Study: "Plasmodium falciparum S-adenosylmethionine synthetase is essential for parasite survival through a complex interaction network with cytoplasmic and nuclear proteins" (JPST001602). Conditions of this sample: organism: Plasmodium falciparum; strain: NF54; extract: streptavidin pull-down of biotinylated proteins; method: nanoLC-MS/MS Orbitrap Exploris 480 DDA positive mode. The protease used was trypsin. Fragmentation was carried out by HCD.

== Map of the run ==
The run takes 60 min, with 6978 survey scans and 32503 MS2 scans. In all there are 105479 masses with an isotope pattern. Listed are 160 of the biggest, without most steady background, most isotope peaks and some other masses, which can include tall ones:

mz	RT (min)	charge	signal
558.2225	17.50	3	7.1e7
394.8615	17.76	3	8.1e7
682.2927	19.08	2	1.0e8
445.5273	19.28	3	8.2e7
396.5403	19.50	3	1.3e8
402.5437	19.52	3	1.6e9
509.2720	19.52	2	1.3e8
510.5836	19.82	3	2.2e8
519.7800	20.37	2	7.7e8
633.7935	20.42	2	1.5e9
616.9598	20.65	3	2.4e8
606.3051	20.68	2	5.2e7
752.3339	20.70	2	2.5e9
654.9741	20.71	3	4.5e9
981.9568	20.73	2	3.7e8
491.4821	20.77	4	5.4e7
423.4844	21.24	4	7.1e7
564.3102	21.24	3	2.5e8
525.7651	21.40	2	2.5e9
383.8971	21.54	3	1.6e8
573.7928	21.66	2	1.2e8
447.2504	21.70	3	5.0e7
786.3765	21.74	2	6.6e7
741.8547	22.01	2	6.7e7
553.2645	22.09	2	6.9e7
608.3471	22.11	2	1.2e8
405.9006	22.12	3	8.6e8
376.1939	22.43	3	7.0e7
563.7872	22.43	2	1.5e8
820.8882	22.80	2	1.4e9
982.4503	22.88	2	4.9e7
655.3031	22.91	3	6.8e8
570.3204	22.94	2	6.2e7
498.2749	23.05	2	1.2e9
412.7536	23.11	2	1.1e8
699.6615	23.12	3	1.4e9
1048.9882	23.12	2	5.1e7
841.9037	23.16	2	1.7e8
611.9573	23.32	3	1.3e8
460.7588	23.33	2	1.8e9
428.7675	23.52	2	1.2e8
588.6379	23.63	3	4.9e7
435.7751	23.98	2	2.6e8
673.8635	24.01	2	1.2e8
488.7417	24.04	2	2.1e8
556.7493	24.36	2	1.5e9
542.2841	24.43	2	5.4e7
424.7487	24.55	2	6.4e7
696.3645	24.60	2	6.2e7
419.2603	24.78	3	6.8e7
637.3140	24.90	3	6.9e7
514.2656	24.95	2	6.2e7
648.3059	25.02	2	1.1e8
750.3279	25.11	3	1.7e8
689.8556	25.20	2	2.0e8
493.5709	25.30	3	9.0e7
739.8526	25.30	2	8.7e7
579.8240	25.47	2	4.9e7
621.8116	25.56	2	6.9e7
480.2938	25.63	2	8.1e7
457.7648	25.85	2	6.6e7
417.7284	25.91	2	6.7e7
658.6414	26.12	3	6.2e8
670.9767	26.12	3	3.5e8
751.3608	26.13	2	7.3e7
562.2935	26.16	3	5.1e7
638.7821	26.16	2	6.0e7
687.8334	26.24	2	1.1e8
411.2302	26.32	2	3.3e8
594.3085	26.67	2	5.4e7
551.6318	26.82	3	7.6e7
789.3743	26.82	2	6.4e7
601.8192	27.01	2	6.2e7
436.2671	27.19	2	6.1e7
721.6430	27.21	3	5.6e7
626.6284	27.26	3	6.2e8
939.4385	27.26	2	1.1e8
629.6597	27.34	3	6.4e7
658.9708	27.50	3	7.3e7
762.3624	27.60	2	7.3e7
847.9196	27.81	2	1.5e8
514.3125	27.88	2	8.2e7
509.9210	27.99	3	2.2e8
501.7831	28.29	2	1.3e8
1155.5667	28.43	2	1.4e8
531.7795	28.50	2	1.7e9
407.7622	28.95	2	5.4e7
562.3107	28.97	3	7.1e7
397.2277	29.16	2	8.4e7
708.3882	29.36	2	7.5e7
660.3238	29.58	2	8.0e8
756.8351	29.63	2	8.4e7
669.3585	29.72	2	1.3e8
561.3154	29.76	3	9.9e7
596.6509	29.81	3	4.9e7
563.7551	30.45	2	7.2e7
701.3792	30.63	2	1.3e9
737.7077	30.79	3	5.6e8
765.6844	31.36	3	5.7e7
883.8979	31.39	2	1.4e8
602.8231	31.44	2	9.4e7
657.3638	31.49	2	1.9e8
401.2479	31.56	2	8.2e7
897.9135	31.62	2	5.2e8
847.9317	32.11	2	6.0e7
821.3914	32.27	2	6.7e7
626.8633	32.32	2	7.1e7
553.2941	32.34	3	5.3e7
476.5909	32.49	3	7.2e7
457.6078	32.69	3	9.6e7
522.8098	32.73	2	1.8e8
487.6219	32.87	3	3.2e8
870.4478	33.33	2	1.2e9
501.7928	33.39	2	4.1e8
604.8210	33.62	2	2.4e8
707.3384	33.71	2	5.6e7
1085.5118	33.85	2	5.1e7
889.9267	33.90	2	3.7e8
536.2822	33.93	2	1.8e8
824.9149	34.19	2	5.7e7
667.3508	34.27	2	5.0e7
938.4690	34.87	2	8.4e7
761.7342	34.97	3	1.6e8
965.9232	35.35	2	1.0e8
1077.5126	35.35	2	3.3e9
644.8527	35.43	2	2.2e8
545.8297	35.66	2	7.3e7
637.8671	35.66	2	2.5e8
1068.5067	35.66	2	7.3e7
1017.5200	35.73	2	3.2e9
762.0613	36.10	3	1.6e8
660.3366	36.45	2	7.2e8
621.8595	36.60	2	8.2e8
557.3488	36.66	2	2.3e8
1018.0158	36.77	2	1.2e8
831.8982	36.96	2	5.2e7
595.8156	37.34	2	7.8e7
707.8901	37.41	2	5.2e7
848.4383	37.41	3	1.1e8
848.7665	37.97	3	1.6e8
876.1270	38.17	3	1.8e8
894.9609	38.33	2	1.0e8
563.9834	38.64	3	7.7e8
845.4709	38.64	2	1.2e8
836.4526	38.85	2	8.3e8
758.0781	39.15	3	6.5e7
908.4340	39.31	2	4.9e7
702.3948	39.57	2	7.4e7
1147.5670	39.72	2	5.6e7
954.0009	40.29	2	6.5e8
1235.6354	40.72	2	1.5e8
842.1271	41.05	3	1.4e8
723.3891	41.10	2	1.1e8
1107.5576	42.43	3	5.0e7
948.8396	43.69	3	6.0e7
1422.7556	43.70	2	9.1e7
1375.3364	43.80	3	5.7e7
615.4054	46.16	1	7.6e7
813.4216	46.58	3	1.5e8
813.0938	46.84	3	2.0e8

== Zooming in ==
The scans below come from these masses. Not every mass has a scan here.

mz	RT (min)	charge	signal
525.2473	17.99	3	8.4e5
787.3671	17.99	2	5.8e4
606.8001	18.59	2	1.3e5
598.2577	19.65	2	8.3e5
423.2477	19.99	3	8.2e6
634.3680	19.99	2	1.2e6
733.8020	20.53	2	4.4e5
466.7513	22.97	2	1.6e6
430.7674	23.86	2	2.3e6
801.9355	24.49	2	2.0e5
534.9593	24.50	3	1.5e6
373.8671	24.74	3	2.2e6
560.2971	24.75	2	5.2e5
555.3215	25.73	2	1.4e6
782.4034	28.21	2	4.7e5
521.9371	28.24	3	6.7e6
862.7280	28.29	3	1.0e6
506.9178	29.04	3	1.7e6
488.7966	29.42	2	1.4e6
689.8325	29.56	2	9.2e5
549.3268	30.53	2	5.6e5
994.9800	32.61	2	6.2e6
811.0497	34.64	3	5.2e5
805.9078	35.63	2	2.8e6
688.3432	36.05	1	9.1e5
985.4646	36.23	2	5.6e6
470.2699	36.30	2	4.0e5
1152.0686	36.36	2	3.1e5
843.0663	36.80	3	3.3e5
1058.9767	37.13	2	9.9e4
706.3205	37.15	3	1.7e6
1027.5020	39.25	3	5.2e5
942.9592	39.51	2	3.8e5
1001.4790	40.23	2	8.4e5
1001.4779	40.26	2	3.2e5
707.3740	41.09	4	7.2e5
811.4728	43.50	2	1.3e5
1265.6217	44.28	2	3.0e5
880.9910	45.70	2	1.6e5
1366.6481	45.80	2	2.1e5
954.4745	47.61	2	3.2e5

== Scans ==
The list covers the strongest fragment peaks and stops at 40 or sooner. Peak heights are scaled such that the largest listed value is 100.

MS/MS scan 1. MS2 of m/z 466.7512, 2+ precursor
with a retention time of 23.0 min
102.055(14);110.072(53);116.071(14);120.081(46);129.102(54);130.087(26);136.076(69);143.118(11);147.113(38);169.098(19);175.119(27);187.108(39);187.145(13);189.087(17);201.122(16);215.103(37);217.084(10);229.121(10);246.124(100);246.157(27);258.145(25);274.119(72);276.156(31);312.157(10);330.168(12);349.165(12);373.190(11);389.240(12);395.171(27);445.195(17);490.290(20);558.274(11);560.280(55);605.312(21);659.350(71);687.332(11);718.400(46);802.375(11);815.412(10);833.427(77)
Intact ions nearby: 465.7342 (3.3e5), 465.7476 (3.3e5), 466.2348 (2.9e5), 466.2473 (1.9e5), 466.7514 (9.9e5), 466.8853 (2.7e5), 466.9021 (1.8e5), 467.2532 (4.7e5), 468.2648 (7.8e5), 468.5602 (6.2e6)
Best candidate: VDLDTIEK [confident, 99%]
Fragment assignments: imm. E = 102.055; y1-H2O+ = 129.102; y1-NH3+ = 130.087; y1+ = 147.113; a2+ = 187.108; b2+ = 215.103; y2-H2O+ = 258.145; y2+ = 276.156; internal LDT-H2O = 312.157; internal LDT = 330.168; y3+ = 389.240; internal DLDT = 445.195; y4+ = 490.290; y5+ = 605.312; y6+ = 718.400; y7-H2O+ = 815.412; y7+ = 833.427

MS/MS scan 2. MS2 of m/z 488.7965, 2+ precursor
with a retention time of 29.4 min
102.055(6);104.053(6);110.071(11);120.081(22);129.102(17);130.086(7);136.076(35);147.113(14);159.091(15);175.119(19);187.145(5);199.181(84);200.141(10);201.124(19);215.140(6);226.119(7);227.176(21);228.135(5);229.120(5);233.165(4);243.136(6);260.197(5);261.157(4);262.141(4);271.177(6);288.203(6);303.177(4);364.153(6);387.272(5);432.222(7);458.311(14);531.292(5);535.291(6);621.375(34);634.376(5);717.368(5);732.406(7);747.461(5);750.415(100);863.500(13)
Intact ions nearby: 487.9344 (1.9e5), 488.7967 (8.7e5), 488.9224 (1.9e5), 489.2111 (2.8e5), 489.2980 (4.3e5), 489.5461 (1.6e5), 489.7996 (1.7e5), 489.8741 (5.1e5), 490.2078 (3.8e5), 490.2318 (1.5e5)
Best candidate: LIEYAVLR [confident, 99%]
Fragment assignments: imm. E = 102.055; imm. Y = 136.076; y1+ = 175.119; a2+ = 199.181; internal IE-CO = 215.140; b2+ = 227.176; internal IE = 243.136; y2-NH3+ = 271.177; y2+ = 288.203; internal EYA = 364.153; y3+ = 387.272; y4+ = 458.311; y5+ = 621.375; y6-H2O+ = 732.406; y6+ = 750.415; y7+ = 863.500

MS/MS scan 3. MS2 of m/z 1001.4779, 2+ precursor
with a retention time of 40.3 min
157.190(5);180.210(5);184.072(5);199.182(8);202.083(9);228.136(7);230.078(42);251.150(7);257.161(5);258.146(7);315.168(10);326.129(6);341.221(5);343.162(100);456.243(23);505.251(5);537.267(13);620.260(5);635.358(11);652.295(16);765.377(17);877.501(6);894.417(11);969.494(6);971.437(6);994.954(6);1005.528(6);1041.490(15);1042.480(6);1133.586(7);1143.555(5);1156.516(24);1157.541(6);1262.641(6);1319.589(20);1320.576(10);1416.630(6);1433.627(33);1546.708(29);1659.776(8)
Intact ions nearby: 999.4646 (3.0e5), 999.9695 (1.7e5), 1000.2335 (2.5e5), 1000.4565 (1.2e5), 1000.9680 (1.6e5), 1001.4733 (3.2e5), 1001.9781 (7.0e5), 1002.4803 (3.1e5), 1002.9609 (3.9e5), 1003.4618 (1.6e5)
Best candidate: NDLLLNYDFELDDFQK [confident, 99%]
Fragment assignments: a2+ = 202.083; internal LN = 228.136; b2+ = 230.078; y2-H2O+ = 257.161; y2-NH3+ = 258.146; a3+ = 315.168; internal LLN = 341.221; b3+ = 343.162; b4+ = 456.243; y4+ = 537.267; y5+ = 652.295; y6+ = 765.377; y7+ = 894.417; y8+ = 1041.490; y9+ = 1156.516; y10+ = 1319.589; y11+ = 1433.627; y12+ = 1546.708

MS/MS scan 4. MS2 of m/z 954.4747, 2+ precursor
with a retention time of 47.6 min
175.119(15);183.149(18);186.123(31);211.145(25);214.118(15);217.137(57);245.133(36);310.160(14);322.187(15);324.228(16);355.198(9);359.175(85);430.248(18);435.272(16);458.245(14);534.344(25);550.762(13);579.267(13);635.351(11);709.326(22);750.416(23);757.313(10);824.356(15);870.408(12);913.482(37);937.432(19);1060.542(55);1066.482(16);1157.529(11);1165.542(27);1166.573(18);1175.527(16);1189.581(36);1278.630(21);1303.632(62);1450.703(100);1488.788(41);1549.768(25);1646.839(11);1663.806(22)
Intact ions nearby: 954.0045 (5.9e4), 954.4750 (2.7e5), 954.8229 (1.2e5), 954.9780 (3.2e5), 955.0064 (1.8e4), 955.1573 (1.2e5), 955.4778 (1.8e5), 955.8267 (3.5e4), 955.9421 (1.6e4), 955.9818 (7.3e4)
Best candidate: MINVFNEFYTDVLFR [confident, 99%]
Fragment assignments: y1+ = 175.119; internal NV-CO = 186.123; internal NV = 214.118; a2+ = 217.137; b2+ = 245.133; y2+ = 322.187; b3+ = 359.175; a4+ = 430.248; y3+ = 435.272; b4+ = 458.245; y4+ = 534.344; y6+ = 750.416; y7+ = 913.482; y8+ = 1060.542; y9+ = 1189.581; y10+ = 1303.632; y11+ = 1450.703; y12+ = 1549.768; y13+ = 1663.806

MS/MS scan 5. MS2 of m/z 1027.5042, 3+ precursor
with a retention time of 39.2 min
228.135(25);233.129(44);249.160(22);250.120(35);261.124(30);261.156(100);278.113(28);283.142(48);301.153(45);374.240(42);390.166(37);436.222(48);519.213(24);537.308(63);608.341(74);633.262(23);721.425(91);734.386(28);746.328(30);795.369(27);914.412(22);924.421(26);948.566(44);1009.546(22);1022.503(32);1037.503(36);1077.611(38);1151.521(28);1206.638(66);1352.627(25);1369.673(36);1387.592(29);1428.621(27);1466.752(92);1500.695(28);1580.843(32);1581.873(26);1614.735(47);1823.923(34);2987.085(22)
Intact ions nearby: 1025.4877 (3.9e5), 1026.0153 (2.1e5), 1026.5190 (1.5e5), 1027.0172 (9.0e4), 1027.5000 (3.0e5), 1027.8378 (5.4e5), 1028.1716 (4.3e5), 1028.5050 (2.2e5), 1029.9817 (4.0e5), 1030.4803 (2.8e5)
Best candidate: VSNYESDNVHIEINPYEENILAYINK [confident, 99%]
Fragment assignments: internal IN = 228.135; internal PY-CO = 233.129; internal NY-CO = 250.120; internal PY = 261.124; y2+ = 261.156; internal NY = 278.113; b3-H2O+ = 283.142; b3+ = 301.153; y3+ = 374.240; internal PYE = 390.166; y4+ = 537.308; y5+ = 608.341; y6+ = 721.425; y10+ = 1206.638; y12+ = 1466.752; b13+ = 1500.695; b14+ = 1614.735

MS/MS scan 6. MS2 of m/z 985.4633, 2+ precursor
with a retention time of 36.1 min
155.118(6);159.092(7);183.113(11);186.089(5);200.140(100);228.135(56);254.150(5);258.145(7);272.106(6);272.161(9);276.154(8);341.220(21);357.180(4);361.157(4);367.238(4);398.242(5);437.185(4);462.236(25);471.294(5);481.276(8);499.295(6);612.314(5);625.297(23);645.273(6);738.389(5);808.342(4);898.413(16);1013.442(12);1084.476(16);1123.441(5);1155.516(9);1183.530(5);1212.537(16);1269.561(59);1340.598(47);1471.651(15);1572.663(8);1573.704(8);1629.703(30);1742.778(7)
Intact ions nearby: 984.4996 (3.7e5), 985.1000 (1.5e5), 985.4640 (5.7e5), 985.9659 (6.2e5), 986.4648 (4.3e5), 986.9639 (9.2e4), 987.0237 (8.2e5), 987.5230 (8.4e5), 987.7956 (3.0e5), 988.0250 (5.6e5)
Best candidate: NILGTMAGGAADC[Carbamidomethyl]LYWEK [confident, 99%]
Fragment assignments: imm. W = 159.092; internal AGG = 186.089; a2+ = 200.140; b2+ = 228.135; internal LGT-H2O = 254.150; y2-H2O+ = 258.145; internal LGT = 272.161; y2+ = 276.154; b3+ = 341.220; internal GTMA = 361.157; b4+ = 398.242; internal C[Carbamidomethyl]LY = 437.185; y3+ = 462.236; a5+ = 471.294; b5-H2O+ = 481.276; b5+ = 499.295; b6-H2O+ = 612.314; y4+ = 625.297; y5+ = 738.389; y6+ = 898.413; y7+ = 1013.442; y8+ = 1084.476; y9+ = 1155.516; y10+ = 1212.537; y11+ = 1269.561; y12+ = 1340.598; y13+ = 1471.651; y14+ = 1572.663; y15+ = 1629.703; y16+ = 1742.778

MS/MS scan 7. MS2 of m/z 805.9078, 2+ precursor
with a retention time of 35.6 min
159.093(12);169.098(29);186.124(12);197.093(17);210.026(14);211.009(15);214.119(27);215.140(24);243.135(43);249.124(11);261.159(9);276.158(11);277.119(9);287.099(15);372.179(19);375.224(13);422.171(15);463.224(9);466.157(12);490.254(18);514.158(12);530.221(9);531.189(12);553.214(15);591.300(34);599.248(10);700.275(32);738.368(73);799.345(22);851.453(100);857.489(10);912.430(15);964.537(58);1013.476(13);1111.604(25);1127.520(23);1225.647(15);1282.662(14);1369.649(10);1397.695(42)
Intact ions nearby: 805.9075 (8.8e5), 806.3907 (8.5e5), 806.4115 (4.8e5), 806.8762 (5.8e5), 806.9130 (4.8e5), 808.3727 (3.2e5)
Best candidate: VNN[Deamidated]GNFIIFTDVEK [confident, 99%]
Fragment assignments: a2+ = 186.124; b2-NH3+ = 197.093; b2+ = 214.119; internal FT = 249.124; internal FI = 261.159; y2+ = 276.158; internal NN[Deamidated]G = 287.099; y3+ = 375.224; y4+ = 490.254; y5+ = 591.300; y6+ = 738.368; y7+ = 851.453; y8+ = 964.537; y9+ = 1111.604; y10+ = 1225.647; y11+ = 1282.662; y12+ = 1397.695

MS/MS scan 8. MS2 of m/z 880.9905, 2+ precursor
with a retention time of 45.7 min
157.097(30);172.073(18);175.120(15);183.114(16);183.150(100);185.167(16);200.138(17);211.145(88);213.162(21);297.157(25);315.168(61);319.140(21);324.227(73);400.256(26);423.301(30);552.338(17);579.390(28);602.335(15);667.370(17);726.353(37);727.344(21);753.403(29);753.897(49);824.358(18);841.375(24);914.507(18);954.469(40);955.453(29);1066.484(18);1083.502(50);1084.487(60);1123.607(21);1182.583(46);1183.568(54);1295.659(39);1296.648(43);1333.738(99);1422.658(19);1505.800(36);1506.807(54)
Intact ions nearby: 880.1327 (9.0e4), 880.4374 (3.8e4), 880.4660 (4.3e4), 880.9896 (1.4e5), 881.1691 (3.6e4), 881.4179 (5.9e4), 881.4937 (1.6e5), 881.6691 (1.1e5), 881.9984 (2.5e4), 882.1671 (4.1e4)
Best candidate: ISNIPLFNLFNVQNK [fairly confident, 90%]
Fragment assignments: b2-H2O+ = 183.114; b3-H2O+ = 297.157; b3+ = 315.168; y5+ = 602.335; y11++ = 667.370; y9+ = 1123.607; y11+ = 1333.738

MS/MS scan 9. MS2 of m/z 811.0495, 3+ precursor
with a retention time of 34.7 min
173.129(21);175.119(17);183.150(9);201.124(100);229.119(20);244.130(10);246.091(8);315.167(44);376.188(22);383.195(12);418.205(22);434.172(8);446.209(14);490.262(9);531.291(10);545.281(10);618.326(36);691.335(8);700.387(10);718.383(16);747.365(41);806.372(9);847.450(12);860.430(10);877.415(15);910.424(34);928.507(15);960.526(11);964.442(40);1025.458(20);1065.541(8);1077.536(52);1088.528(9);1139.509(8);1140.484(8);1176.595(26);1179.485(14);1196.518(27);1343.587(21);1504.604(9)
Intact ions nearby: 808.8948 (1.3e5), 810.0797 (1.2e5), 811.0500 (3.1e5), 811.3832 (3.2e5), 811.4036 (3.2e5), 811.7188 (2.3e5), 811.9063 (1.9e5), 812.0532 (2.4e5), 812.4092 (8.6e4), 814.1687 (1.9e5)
Best candidate: DIFVKDPIC[Carbamidomethyl]FGNDYESINER [confident, 99%]
Fragment assignments: y1+ = 175.119; a2+ = 201.124; b2+ = 229.119; internal KD = 244.130; internal SIN = 315.167; b3+ = 376.188; y3+ = 418.205; internal FGND = 434.172; y4+ = 531.291; y5+ = 618.326; b6+ = 718.383; y6+ = 747.365; y7+ = 910.424; b8+ = 928.507; y8+ = 1025.458; y9+ = 1139.509; y10-NH3+ = 1179.485; y10+ = 1196.518; y11+ = 1343.587

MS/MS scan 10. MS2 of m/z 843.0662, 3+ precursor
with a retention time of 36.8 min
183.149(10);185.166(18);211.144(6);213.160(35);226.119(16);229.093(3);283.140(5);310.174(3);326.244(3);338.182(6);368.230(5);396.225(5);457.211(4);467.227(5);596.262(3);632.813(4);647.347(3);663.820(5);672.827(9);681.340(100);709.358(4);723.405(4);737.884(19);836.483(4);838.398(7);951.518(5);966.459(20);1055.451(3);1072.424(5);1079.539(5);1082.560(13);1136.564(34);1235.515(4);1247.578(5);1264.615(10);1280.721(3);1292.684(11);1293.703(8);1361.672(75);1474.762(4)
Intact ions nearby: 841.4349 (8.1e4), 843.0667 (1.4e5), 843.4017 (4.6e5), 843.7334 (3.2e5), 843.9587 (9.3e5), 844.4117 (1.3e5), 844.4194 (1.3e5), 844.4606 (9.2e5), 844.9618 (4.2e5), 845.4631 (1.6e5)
Best candidate: NNDENNKNEYPIMDLSNVLYK [fairly confident, 90%]
Fragment assignments: b2+ = 229.093; y2+ = 310.174; y6+ = 723.405; y7+ = 836.483; y8+ = 951.518; b9+ = 1072.424; y9+ = 1082.560; b10+ = 1235.515; y11+ = 1292.684
Probable second peptide in the scan: VLLPQGIQELEEYR/2 at m/z 843.96, with b2+ = 213.160; b3+ = 326.244; y2+ = 338.182; y3+ = 467.227; y6+ = 838.398; y7+ = 966.459; y8+ = 1079.539; y9+ = 1136.564; y10+ = 1264.615; y11+ = 1361.672; y12+ = 1474.762

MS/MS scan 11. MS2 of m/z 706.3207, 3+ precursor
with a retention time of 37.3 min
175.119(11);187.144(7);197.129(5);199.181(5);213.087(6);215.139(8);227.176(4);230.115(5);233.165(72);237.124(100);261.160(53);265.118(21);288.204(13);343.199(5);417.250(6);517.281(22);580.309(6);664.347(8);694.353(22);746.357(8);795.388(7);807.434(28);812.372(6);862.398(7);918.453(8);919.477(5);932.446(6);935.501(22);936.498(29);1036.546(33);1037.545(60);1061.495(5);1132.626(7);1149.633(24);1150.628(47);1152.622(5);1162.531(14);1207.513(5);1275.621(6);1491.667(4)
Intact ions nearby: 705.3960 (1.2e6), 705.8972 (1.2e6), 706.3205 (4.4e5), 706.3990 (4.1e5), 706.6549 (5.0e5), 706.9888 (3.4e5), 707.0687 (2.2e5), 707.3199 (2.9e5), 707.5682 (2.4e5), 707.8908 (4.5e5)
Best candidate: TYETMSEITEHMFPC[Carbamidomethyl]IK [confident, 99%]
Fragment assignments: a2+ = 237.124; b2+ = 265.118; y4+ = 517.281; y5+ = 664.347; y12++ = 746.357; y6+ = 795.388; y14++ = 862.398; y7+ = 932.446; y8+ = 1061.495; y9+ = 1162.531; y10+ = 1275.621
Probable second peptide in the scan: FLLTQINYELR/2 at m/z 705.40, with y1+ = 175.119; b2+ = 261.160; y2+ = 288.204; y4+ = 580.309; y5+ = 694.353; y6+ = 807.434; y8+ = 1036.546; y9+ = 1149.633

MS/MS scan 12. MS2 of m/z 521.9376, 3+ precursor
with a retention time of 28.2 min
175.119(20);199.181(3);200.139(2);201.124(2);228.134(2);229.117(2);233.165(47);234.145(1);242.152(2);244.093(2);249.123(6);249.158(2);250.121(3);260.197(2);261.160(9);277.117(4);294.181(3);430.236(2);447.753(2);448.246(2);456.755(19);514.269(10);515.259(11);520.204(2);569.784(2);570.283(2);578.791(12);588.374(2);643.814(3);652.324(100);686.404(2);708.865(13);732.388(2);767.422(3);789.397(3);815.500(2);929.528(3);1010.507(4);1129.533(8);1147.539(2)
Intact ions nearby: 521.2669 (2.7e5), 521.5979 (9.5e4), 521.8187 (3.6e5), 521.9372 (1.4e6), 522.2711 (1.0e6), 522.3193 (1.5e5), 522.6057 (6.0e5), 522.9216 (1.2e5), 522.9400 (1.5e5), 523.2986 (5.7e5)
Best candidate: FIFEDQIRPQDR [confident, 99%]
Fragment assignments: y1+ = 175.119; a2+ = 233.165; internal QI = 242.152; internal DQ = 244.093; internal FE-CO = 249.123; b2+ = 261.160; internal FE = 277.117; y7-H2O++ = 447.753; y7-NH3++ = 448.246; y7++ = 456.755; y8++ = 514.269; y4+ = 515.259; internal FEDQ = 520.204; y9-H2O++ = 569.784; y9-H2O++ iso1 = 570.283; y9++ = 578.791; y10-NH3++ = 643.814; y10++ = 652.324; y11++ = 708.865; y6-NH3+ = 767.422; y8-NH3+ = 1010.507

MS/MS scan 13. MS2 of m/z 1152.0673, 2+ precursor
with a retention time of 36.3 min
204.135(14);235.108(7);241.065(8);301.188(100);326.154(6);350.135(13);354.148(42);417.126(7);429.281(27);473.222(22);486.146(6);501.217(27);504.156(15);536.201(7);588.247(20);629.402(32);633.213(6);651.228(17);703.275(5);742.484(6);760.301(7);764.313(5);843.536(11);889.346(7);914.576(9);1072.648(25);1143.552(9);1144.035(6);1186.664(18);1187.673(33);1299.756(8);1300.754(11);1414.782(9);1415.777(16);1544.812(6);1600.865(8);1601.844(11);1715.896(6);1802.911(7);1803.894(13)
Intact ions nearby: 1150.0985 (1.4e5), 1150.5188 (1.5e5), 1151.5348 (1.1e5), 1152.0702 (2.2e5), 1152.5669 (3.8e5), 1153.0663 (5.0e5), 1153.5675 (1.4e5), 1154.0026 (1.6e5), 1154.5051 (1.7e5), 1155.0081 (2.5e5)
Best candidate: C[Pyro-carbamidomethyl]PIFSDGEDINGTATISLKPGK [leaning, 75%]
Fragment assignments: y2+ = 204.135; internal FS = 235.108; b2+ = 241.065; y3+ = 301.188; a3+ = 326.154; internal FSD = 350.135; b3+ = 354.148; internal DGED = 417.126; y4+ = 429.281; a4+ = 473.222; b4+ = 501.217; b5+ = 588.247; y6+ = 629.402; b6+ = 703.275; y7+ = 742.484; b7+ = 760.301; y8+ = 843.536; b8+ = 889.346; y9+ = 914.576; y11+ = 1072.648; precursor-NH3++ = 1143.552; y12+ = 1186.664; y13+ = 1299.756; y13+ iso1 = 1300.754; y14+ = 1414.782; y16+ = 1600.865; y17+ = 1715.896; y18+ = 1802.911

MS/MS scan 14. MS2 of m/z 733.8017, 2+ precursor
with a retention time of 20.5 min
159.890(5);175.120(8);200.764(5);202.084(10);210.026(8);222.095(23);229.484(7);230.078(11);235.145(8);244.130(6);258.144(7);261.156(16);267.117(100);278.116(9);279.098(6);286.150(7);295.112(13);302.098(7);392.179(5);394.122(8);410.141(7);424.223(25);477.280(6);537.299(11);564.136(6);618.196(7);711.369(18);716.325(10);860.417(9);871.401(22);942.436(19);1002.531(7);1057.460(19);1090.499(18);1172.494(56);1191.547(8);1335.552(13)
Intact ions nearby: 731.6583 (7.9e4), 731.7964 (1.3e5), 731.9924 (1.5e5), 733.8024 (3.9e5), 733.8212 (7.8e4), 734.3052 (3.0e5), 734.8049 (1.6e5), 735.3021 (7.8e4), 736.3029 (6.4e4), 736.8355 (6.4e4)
Best candidate: MYDDAC[Carbamidomethyl]SSIYNK [confident, 99%]
Fragment assignments: y2-NH3+ = 244.130; y2+ = 261.156; a2+ = 267.117; internal YN = 278.116; internal YD = 279.098; b2+ = 295.112; internal DDA = 302.098; internal YDD = 394.122; b3+ = 410.141; y3+ = 424.223; y4+ = 537.299; y6+ = 711.369; y7+ = 871.401; y8+ = 942.436; y9+ = 1057.460; y10+ = 1172.494; y11+ = 1335.552

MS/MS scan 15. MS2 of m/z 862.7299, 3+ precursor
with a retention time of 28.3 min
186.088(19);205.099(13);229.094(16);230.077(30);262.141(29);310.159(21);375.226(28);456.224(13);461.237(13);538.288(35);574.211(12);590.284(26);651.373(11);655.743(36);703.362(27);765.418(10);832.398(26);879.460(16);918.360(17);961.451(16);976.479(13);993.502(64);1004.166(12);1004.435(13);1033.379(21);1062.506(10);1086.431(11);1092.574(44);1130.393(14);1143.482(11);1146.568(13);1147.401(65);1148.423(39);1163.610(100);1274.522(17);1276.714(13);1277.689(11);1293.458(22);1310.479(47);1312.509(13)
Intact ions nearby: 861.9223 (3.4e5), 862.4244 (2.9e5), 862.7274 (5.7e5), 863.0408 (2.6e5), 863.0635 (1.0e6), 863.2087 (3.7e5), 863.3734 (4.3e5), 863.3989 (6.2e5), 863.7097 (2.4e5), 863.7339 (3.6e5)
Best candidate: DNDNKTDDDNYIAVNNNLYLDK [confident, 99%]
Fragment assignments: internal NN = 229.094; b2+ = 230.077; y2+ = 262.141; y3+ = 375.226; internal NNNL = 456.224; y4+ = 538.288; b10++ = 574.211; y5+ = 651.373; b11++ = 655.743; y6+ = 765.418; y7+ = 879.460; y8-NH3+ = 976.479; y8+ = 993.502; b9+ = 1033.379; y9+ = 1092.574; b10-NH3+ = 1130.393; y10+ = 1163.610; b11-NH3+ = 1293.458; b11+ = 1310.479

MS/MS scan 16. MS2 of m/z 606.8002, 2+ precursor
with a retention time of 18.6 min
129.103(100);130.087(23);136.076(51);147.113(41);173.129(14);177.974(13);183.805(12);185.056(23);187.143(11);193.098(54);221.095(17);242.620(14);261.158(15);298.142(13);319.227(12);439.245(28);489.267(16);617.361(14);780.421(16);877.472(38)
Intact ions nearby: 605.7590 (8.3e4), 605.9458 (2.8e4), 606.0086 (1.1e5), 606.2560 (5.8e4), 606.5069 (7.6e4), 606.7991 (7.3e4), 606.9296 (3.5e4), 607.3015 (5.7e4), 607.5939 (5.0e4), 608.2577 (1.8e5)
Best candidate: GYDPYKDINK [confident, 99%]
Fragment assignments: y1-H2O+ = 129.103; y1-NH3+ = 130.087; imm. Y = 136.076; y1+ = 147.113; a2+ = 193.098; b2+ = 221.095; y2+ = 261.158; y7++ = 439.245; y4+ = 489.267; y5+ = 617.361; y6+ = 780.421; y7+ = 877.472

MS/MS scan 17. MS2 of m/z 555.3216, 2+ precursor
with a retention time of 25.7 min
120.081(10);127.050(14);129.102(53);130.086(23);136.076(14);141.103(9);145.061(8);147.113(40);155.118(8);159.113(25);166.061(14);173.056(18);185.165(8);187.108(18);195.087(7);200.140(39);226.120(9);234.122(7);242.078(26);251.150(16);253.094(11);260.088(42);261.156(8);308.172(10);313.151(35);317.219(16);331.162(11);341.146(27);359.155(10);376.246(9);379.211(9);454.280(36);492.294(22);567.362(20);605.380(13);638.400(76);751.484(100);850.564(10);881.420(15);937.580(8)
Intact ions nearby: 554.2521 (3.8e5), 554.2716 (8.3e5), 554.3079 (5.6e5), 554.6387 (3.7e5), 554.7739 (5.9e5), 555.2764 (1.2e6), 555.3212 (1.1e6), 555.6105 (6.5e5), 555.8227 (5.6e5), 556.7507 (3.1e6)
Best candidate: GDSVIAIHGIK [confident, 99%]
Fragment assignments: y1-H2O+ = 129.102; y1-NH3+ = 130.086; a2+ = 145.061; y1+ = 147.113; internal SV-CO = 159.113; b2+ = 173.056; internal SV = 187.108; internal HG = 195.087; b3-H2O+ = 242.078; internal IH = 251.150; b3+ = 260.088; internal IHG = 308.172; y3+ = 317.219; a4+ = 331.162; b4-H2O+ = 341.146; b4+ = 359.155; y7++ = 376.246; internal AIHG = 379.211; y4+ = 454.280; y5+ = 567.362; y6+ = 638.400; y7+ = 751.484; y9+ = 937.580

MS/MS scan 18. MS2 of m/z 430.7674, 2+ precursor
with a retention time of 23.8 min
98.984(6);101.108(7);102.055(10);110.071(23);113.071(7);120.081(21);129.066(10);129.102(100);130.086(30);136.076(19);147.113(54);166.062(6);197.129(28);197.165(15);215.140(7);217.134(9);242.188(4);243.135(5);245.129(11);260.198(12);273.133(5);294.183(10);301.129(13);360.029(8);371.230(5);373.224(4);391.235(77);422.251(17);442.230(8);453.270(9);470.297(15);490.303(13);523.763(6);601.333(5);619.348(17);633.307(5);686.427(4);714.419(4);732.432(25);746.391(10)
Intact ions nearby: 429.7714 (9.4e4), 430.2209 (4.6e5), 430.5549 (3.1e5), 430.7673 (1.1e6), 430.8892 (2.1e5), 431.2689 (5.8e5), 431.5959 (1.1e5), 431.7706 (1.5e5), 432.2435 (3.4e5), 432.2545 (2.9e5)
Best candidate: KIEVPFK [confident, 99%]
Fragment assignments: a1+ = 101.108; imm. E = 102.055; imm. F = 120.081; y1-H2O+ = 129.102; y1-NH3+ = 130.086; y1+ = 147.113; internal VP = 197.129; internal IE-CO = 215.140; internal PF-CO = 217.134; b2+ = 242.188; internal IE = 243.135; internal PF = 245.129; y2+ = 294.183; b3+ = 371.230; y3-H2O+ = 373.224; y3+ = 391.235; precursor-NH3++ = 422.251; b4-NH3+ = 453.270; b4+ = 470.297; y4+ = 490.303; y5-H2O+ = 601.333; y5+ = 619.348; a6+ = 686.427; b6+ = 714.419; y6+ = 732.432

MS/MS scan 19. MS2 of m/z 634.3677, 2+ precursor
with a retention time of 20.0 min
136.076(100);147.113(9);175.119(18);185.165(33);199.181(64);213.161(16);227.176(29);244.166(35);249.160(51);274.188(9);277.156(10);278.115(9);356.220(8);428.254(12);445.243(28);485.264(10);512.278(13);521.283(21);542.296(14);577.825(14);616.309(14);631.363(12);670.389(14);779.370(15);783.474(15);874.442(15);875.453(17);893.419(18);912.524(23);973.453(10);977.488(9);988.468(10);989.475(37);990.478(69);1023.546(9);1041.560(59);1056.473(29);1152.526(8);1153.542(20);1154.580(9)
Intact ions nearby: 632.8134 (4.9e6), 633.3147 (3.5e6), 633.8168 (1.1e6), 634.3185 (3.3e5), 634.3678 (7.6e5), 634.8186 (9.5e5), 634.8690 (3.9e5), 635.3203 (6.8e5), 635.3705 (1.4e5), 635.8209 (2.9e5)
Best candidate: IIEELKNPSPK [confident, 99%]
Fragment assignments: y1+ = 147.113; a2+ = 199.181; b2+ = 227.176; y2+ = 244.166; b3+ = 356.220; y4+ = 428.254; b4+ = 485.264; y9-H2O++ = 512.278; y9++ = 521.283; y5+ = 542.296; y10++ = 577.825; y6+ = 670.389; y7+ = 783.474; y8+ = 912.524; y9-H2O+ = 1023.546; y9+ = 1041.560
Probable second peptide in the scan: VLYNYGNPSNK/2 at m/z 634.82, with b2+ = 213.161; y4+ = 445.243; y6+ = 616.309; y7+ = 779.370; y8+ = 893.419; y9+ = 1056.473

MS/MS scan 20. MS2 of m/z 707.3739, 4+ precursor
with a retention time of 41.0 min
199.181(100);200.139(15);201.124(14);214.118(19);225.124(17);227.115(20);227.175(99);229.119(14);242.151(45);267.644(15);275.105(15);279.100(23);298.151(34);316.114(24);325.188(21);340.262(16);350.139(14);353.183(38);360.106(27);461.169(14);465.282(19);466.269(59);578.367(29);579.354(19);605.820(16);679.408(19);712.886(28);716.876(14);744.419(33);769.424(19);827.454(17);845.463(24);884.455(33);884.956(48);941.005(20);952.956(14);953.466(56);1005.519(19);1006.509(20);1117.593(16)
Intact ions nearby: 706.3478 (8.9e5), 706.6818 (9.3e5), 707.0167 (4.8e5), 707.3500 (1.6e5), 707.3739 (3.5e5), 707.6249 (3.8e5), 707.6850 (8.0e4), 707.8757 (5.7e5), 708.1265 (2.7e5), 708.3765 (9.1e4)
Best candidate: unknown

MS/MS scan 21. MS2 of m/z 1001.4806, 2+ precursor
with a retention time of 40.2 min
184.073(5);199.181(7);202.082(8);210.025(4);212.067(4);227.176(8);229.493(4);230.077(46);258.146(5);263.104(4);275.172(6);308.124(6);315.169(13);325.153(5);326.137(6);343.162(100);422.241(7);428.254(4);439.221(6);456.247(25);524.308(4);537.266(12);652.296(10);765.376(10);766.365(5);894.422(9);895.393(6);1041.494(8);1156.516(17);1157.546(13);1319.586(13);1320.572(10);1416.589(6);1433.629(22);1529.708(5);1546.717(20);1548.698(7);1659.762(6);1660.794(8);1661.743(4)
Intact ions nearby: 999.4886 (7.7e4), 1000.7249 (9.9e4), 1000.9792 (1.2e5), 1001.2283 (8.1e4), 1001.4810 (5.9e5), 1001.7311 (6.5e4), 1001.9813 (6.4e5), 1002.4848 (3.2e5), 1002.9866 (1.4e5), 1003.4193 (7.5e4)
Same precursor as scan 3 and at about the same time. Recurring here: that scan's y5+, y6+, y7+, y8+, y9+, y10+, y11+ and y12+.
Best candidate: NDLLLNYDFELDDFQK [confident, 99%]
Fragment assignments: internal LL-CO = 199.181; a2+ = 202.082; b2-H2O+ = 212.067; internal LL = 227.176; b2+ = 230.077; y2-NH3+ = 258.146; internal DF = 263.104; y2+ = 275.172; a3+ = 315.169; b3-H2O+ = 325.153; b3-NH3+ = 326.137; b3+ = 343.162; y3+ = 422.241; a4+ = 428.254; b4-NH3+ = 439.221; b4+ = 456.247; y4+ = 537.266; y5+ = 652.296; y6+ = 765.376; y7+ = 894.422; y8+ = 1041.494; y9+ = 1156.516; y10+ = 1319.586; y11-NH3+ = 1416.589; y11+ = 1433.629; y12+ = 1546.717

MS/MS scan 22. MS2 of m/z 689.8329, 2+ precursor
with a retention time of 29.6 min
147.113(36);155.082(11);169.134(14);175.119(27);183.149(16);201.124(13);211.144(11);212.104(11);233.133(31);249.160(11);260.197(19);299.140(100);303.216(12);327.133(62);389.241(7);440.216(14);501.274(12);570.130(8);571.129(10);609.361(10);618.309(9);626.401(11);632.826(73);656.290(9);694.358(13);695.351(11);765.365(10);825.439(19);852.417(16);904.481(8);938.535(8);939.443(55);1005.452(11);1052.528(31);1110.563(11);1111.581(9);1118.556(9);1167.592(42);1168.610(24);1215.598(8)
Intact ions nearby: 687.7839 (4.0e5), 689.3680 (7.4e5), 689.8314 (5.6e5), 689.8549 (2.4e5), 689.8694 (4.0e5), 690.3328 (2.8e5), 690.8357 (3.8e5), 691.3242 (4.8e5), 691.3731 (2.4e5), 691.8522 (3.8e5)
Best candidate: YYISSFNDLEK [confident, 98%]
Fragment assignments: y1+ = 147.113; internal IS = 201.124; a2+ = 299.140; b2+ = 327.133; y3+ = 389.241; b3+ = 440.216; y5+ = 618.309; y6+ = 765.365; y7+ = 852.417; y8+ = 939.443; y9+ = 1052.528; y10+ = 1215.598

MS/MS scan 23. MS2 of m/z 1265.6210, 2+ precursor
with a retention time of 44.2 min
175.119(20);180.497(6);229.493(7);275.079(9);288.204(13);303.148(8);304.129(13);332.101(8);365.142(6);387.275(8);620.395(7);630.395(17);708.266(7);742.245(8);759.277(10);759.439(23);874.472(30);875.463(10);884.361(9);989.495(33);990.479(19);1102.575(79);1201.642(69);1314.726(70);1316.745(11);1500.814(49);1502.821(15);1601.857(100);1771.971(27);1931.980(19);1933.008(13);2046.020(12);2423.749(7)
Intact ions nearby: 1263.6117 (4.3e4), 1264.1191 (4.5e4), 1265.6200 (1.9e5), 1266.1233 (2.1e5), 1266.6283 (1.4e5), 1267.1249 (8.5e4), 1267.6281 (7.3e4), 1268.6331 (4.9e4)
Best candidate: FSSYNC[Carbamidomethyl]GITWLVLDDEGSVVLR [confident, 99%]
Fragment assignments: y1+ = 175.119; internal NC[Carbamidomethyl] = 275.079; y2+ = 288.204; b3-H2O+ = 304.129; internal NC[Carbamidomethyl]G = 332.101; y3+ = 387.275; y6+ = 630.395; b6-NH3+ = 742.245; b6+ = 759.277; y7+ = 759.439; y8+ = 874.472; y9+ = 989.495; y10+ = 1102.575; y11+ = 1201.642; y12+ = 1314.726; y13+ = 1500.814; y14+ = 1601.857; y16+ = 1771.971; y17+ = 1931.980; y18+ = 2046.020

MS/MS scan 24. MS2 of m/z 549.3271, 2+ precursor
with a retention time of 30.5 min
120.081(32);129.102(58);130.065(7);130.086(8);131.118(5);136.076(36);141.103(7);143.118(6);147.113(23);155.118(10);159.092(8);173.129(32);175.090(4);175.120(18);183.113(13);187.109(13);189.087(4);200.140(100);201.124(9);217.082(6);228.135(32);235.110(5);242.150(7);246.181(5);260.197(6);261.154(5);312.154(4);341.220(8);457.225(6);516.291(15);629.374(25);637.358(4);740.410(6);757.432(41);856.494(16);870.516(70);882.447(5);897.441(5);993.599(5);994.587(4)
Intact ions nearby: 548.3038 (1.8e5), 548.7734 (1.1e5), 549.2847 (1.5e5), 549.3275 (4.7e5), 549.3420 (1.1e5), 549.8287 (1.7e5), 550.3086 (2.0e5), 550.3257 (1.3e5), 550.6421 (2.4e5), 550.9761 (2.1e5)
Best candidate: NILQLNNLR [confident, 99%]
Fragment assignments: y1+ = 175.120; a2+ = 200.140; b2+ = 228.135; internal LQ = 242.150; b3+ = 341.220; y4+ = 516.291; y5+ = 629.374; y6-NH3+ = 740.410; y6+ = 757.432; y7+ = 870.516

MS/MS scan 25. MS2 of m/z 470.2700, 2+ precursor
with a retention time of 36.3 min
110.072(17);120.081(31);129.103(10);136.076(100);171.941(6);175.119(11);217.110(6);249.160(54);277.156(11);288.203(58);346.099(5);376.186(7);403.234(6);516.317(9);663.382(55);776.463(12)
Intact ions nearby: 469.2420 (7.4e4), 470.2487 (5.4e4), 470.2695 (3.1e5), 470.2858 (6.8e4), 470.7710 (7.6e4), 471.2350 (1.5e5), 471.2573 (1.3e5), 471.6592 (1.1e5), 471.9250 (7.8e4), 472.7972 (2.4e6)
Best candidate: YLFLDIR [confident, 99%]
Fragment assignments: imm. F = 120.081; imm. Y = 136.076; y1+ = 175.119; a2+ = 249.160; b2+ = 277.156; y2+ = 288.203; internal FLD = 376.186; y3+ = 403.234; y4+ = 516.317; y5+ = 663.382; y6+ = 776.463

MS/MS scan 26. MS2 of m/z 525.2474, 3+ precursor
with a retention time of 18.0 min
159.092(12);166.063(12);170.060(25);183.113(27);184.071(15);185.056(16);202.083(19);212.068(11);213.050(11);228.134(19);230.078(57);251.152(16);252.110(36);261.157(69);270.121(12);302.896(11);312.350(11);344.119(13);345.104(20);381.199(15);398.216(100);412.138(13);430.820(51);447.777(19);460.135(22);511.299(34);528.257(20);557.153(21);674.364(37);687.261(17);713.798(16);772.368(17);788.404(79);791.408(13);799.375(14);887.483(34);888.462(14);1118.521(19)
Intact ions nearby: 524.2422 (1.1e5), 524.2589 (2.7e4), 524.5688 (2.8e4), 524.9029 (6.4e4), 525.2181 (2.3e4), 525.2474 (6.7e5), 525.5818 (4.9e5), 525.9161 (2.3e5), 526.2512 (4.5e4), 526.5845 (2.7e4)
Best candidate: INDNDDVNYIHNK [confident, 99%]
Fragment assignments: internal ND-CO = 202.083; b2+ = 228.134; internal ND = 230.078; internal IH = 251.152; internal HN = 252.110; y2+ = 261.157; internal NDN = 344.119; internal DND = 345.104; y3+ = 398.216; internal DNDD = 460.135; y4+ = 511.299; internal NYIH = 528.257; y5+ = 674.364; b6+ = 687.261; y6+ = 788.404; y7+ = 887.483

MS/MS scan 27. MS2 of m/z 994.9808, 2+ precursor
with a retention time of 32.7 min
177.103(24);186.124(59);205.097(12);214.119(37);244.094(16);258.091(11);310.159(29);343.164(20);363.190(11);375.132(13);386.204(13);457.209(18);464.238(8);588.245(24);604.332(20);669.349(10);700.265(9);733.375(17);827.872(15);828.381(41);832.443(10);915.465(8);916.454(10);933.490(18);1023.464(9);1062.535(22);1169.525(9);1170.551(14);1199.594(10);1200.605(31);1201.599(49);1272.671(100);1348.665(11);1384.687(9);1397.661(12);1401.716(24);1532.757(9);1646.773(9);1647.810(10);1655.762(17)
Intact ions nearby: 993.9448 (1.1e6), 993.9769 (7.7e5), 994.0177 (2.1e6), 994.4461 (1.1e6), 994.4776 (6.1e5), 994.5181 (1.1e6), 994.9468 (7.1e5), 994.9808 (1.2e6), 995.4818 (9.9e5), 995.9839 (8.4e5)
Best candidate: NVENMEPIETVESIEQK [confident, 99%]
Fragment assignments: a2+ = 186.124; b2+ = 214.119; internal EN = 244.094; b3+ = 343.164; internal ENM = 375.132; y3-H2O+ = 386.204; b4+ = 457.209; b5+ = 588.245; y5+ = 604.332; internal PIETVE = 669.349; b6-NH3+ = 700.265; y6+ = 733.375; y7+ = 832.443; y8+ = 933.490; y9+ = 1062.535; y11+ = 1272.671; y12-NH3+ = 1384.687; y12+ = 1401.716; y13+ = 1532.757

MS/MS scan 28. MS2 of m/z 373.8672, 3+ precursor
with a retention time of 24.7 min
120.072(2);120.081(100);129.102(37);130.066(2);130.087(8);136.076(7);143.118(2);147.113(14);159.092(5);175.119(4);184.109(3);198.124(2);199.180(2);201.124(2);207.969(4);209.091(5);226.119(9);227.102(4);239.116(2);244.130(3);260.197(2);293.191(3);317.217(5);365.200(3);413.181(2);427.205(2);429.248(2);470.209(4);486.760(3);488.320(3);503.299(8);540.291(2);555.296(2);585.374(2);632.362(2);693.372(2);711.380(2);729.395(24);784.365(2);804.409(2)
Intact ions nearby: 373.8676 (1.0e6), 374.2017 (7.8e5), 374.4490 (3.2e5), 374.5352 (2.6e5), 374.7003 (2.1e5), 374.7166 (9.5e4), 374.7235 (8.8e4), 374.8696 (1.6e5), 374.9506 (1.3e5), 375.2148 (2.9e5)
Best candidate: FDKPEWGLK [confident, 99%]
Fragment assignments: imm. F = 120.081; y1-H2O+ = 129.102; y1-NH3+ = 130.087; y1+ = 147.113; imm. W = 159.092; internal PE-H2O = 209.091; internal PE = 227.102; internal DK = 244.130; y2+ = 260.197; y3+ = 317.217; y6++ = 365.200; internal PEW = 413.181; y7++ = 429.248; y8++ = 486.760; y4+ = 503.299; y6-H2O+ = 711.380; y6+ = 729.395

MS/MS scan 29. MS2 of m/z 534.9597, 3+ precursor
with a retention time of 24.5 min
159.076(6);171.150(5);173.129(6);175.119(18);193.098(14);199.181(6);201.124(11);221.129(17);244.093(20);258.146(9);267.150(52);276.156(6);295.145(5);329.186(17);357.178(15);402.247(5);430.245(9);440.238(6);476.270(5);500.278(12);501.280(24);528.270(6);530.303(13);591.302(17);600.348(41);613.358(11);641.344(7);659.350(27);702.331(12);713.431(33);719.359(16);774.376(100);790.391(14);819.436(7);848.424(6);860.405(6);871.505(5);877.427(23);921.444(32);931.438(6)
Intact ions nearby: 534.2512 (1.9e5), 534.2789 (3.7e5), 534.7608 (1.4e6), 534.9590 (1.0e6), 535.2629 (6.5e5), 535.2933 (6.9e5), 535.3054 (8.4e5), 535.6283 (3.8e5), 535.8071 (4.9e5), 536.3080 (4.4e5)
Best candidate: LKEELLSAQDSIEK [confident, 99%]
Fragment assignments: y2-H2O+ = 258.146; y2+ = 276.156; y4+ = 476.270; b4+ = 500.278; y5+ = 591.302; b5+ = 613.358; y6-NH3+ = 702.331; y6+ = 719.359; y7+ = 790.391; y8-NH3+ = 860.405; y8+ = 877.427
Probable second peptide in the scan: GADIIVATPGR/2 at m/z 535.30, with y1+ = 175.119; b3+ = 244.093; b4+ = 357.178; y4+ = 430.245; y5+ = 501.280; y6+ = 600.348; y7+ = 713.431

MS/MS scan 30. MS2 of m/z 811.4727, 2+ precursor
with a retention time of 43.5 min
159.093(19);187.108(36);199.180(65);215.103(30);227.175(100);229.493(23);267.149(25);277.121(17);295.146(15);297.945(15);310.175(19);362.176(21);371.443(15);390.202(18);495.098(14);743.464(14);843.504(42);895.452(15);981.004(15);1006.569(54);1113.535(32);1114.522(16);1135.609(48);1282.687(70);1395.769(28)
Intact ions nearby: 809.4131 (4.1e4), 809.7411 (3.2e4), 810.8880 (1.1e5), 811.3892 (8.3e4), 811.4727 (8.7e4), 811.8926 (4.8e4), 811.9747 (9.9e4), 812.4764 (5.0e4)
Best candidate: LLIFEYTNNLIIR [fairly confident, 90%]
Fragment assignments: a2+ = 199.180; b2+ = 227.175; internal IFE = 390.202; y7+ = 843.504; y8+ = 1006.569; y9+ = 1135.609; y10+ = 1282.687; y11+ = 1395.769

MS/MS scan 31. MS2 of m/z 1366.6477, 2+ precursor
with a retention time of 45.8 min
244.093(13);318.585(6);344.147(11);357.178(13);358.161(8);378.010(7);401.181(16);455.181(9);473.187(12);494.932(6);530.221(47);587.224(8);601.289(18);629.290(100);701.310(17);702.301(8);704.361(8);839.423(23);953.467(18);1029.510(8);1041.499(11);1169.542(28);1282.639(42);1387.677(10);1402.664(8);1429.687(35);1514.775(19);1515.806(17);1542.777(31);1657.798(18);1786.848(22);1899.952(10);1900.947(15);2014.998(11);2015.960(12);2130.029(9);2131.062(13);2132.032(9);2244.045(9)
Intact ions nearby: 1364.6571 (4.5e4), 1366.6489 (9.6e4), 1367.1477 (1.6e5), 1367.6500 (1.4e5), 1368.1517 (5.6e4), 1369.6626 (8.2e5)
Best candidate: REDEVPINSELFIDELDDLDQLD [confident, 99%]
Fragment assignments: internal DQ = 244.093; internal DEV = 344.147; y3-H2O+ = 357.178; y3-NH3+ = 358.161; b3+ = 401.181; y4-NH3+ = 473.187; b4+ = 530.221; b5+ = 629.290; y6-NH3+ = 701.310; b7+ = 839.423; b8+ = 953.467; b10+ = 1169.542; b11+ = 1282.639; b12+ = 1429.687; b13+ = 1542.777; b14+ = 1657.798; b15+ = 1786.848; b16+ = 1899.952; b16+ iso1 = 1900.947; b17+ = 2014.998; b18+ = 2130.029

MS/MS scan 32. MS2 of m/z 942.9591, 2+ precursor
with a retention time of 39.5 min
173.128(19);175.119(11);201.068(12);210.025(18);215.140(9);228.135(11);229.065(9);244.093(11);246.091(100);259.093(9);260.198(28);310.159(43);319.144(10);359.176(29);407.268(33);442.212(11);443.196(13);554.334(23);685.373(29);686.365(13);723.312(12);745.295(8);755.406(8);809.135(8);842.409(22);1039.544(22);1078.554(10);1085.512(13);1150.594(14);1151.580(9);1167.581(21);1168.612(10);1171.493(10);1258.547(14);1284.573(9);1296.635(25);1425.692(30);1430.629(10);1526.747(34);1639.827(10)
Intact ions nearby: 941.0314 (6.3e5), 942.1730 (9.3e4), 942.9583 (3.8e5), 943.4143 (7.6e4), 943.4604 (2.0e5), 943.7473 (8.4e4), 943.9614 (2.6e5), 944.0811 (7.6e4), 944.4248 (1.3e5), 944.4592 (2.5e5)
Best candidate: MNLTEEQK[Biotin]MFFLK [fairly confident, 90%]
Fragment assignments: internal LT = 215.140; internal NL = 228.135; b2-NH3+ = 229.065; b2+ = 246.091; internal EE = 259.093; y2+ = 260.198; b3+ = 359.176; y3+ = 407.268; b4-H2O+ = 442.212; b4-NH3+ = 443.196; y4+ = 554.334; y5+ = 685.373; y6+ = 1039.544; y7-NH3+ = 1150.594; y8+ = 1296.635; y9+ = 1425.692; y10+ = 1526.747; y11+ = 1639.827

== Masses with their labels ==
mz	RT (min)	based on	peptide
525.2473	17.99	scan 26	INDNDDVNYIHNK
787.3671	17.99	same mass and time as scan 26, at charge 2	INDNDDVNYIHNK
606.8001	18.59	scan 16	GYDPYKDINK
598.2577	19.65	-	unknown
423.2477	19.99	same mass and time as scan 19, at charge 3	IIEELKNPSPK
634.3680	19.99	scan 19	IIEELKNPSPK
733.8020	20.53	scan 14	MYDDAC[Carbamidomethyl]SSIYNK
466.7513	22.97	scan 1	VDLDTIEK
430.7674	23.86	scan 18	KIEVPFK
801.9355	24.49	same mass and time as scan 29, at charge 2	LKEELLSAQDSIEK
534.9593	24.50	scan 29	LKEELLSAQDSIEK
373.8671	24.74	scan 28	FDKPEWGLK
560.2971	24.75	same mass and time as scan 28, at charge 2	FDKPEWGLK
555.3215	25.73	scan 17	GDSVIAIHGIK
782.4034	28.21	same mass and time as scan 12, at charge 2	FIFEDQIRPQDR
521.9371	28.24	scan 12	FIFEDQIRPQDR
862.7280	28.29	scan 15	DNDNKTDDDNYIAVNNNLYLDK
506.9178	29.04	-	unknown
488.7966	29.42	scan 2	LIEYAVLR
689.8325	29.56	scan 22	YYISSFNDLEK
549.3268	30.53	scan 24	NILQLNNLR
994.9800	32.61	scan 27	NVENMEPIETVESIEQK
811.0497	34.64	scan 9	DIFVKDPIC[Carbamidomethyl]FGNDYESINER
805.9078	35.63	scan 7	VNN[Deamidated]GNFIIFTDVEK
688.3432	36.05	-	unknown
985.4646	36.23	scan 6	NILGTMAGGAADC[Carbamidomethyl]LYWEK
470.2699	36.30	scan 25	YLFLDIR
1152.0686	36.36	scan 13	C[Pyro-carbamidomethyl]PIFSDGEDINGTATISLKPGK (uncertain)
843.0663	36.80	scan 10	NNDENNKNEYPIMDLSNVLYK
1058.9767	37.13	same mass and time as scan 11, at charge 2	TYETMSEITEHMFPC[Carbamidomethyl]IK
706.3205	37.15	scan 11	TYETMSEITEHMFPC[Carbamidomethyl]IK
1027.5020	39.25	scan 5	VSNYESDNVHIEINPYEENILAYINK
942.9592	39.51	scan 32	MNLTEEQK[Biotin]MFFLK
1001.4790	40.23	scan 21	NDLLLNYDFELDDFQK
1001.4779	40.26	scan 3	NDLLLNYDFELDDFQK
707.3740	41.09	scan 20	unknown
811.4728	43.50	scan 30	LLIFEYTNNLIIR
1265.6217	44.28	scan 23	FSSYNC[Carbamidomethyl]GITWLVLDDEGSVVLR
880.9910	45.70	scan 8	ISNIPLFNLFNVQNK
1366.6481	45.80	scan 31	REDEVPINSELFIDELDDLDQLD
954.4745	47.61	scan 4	MINVFNEFYTDVLFR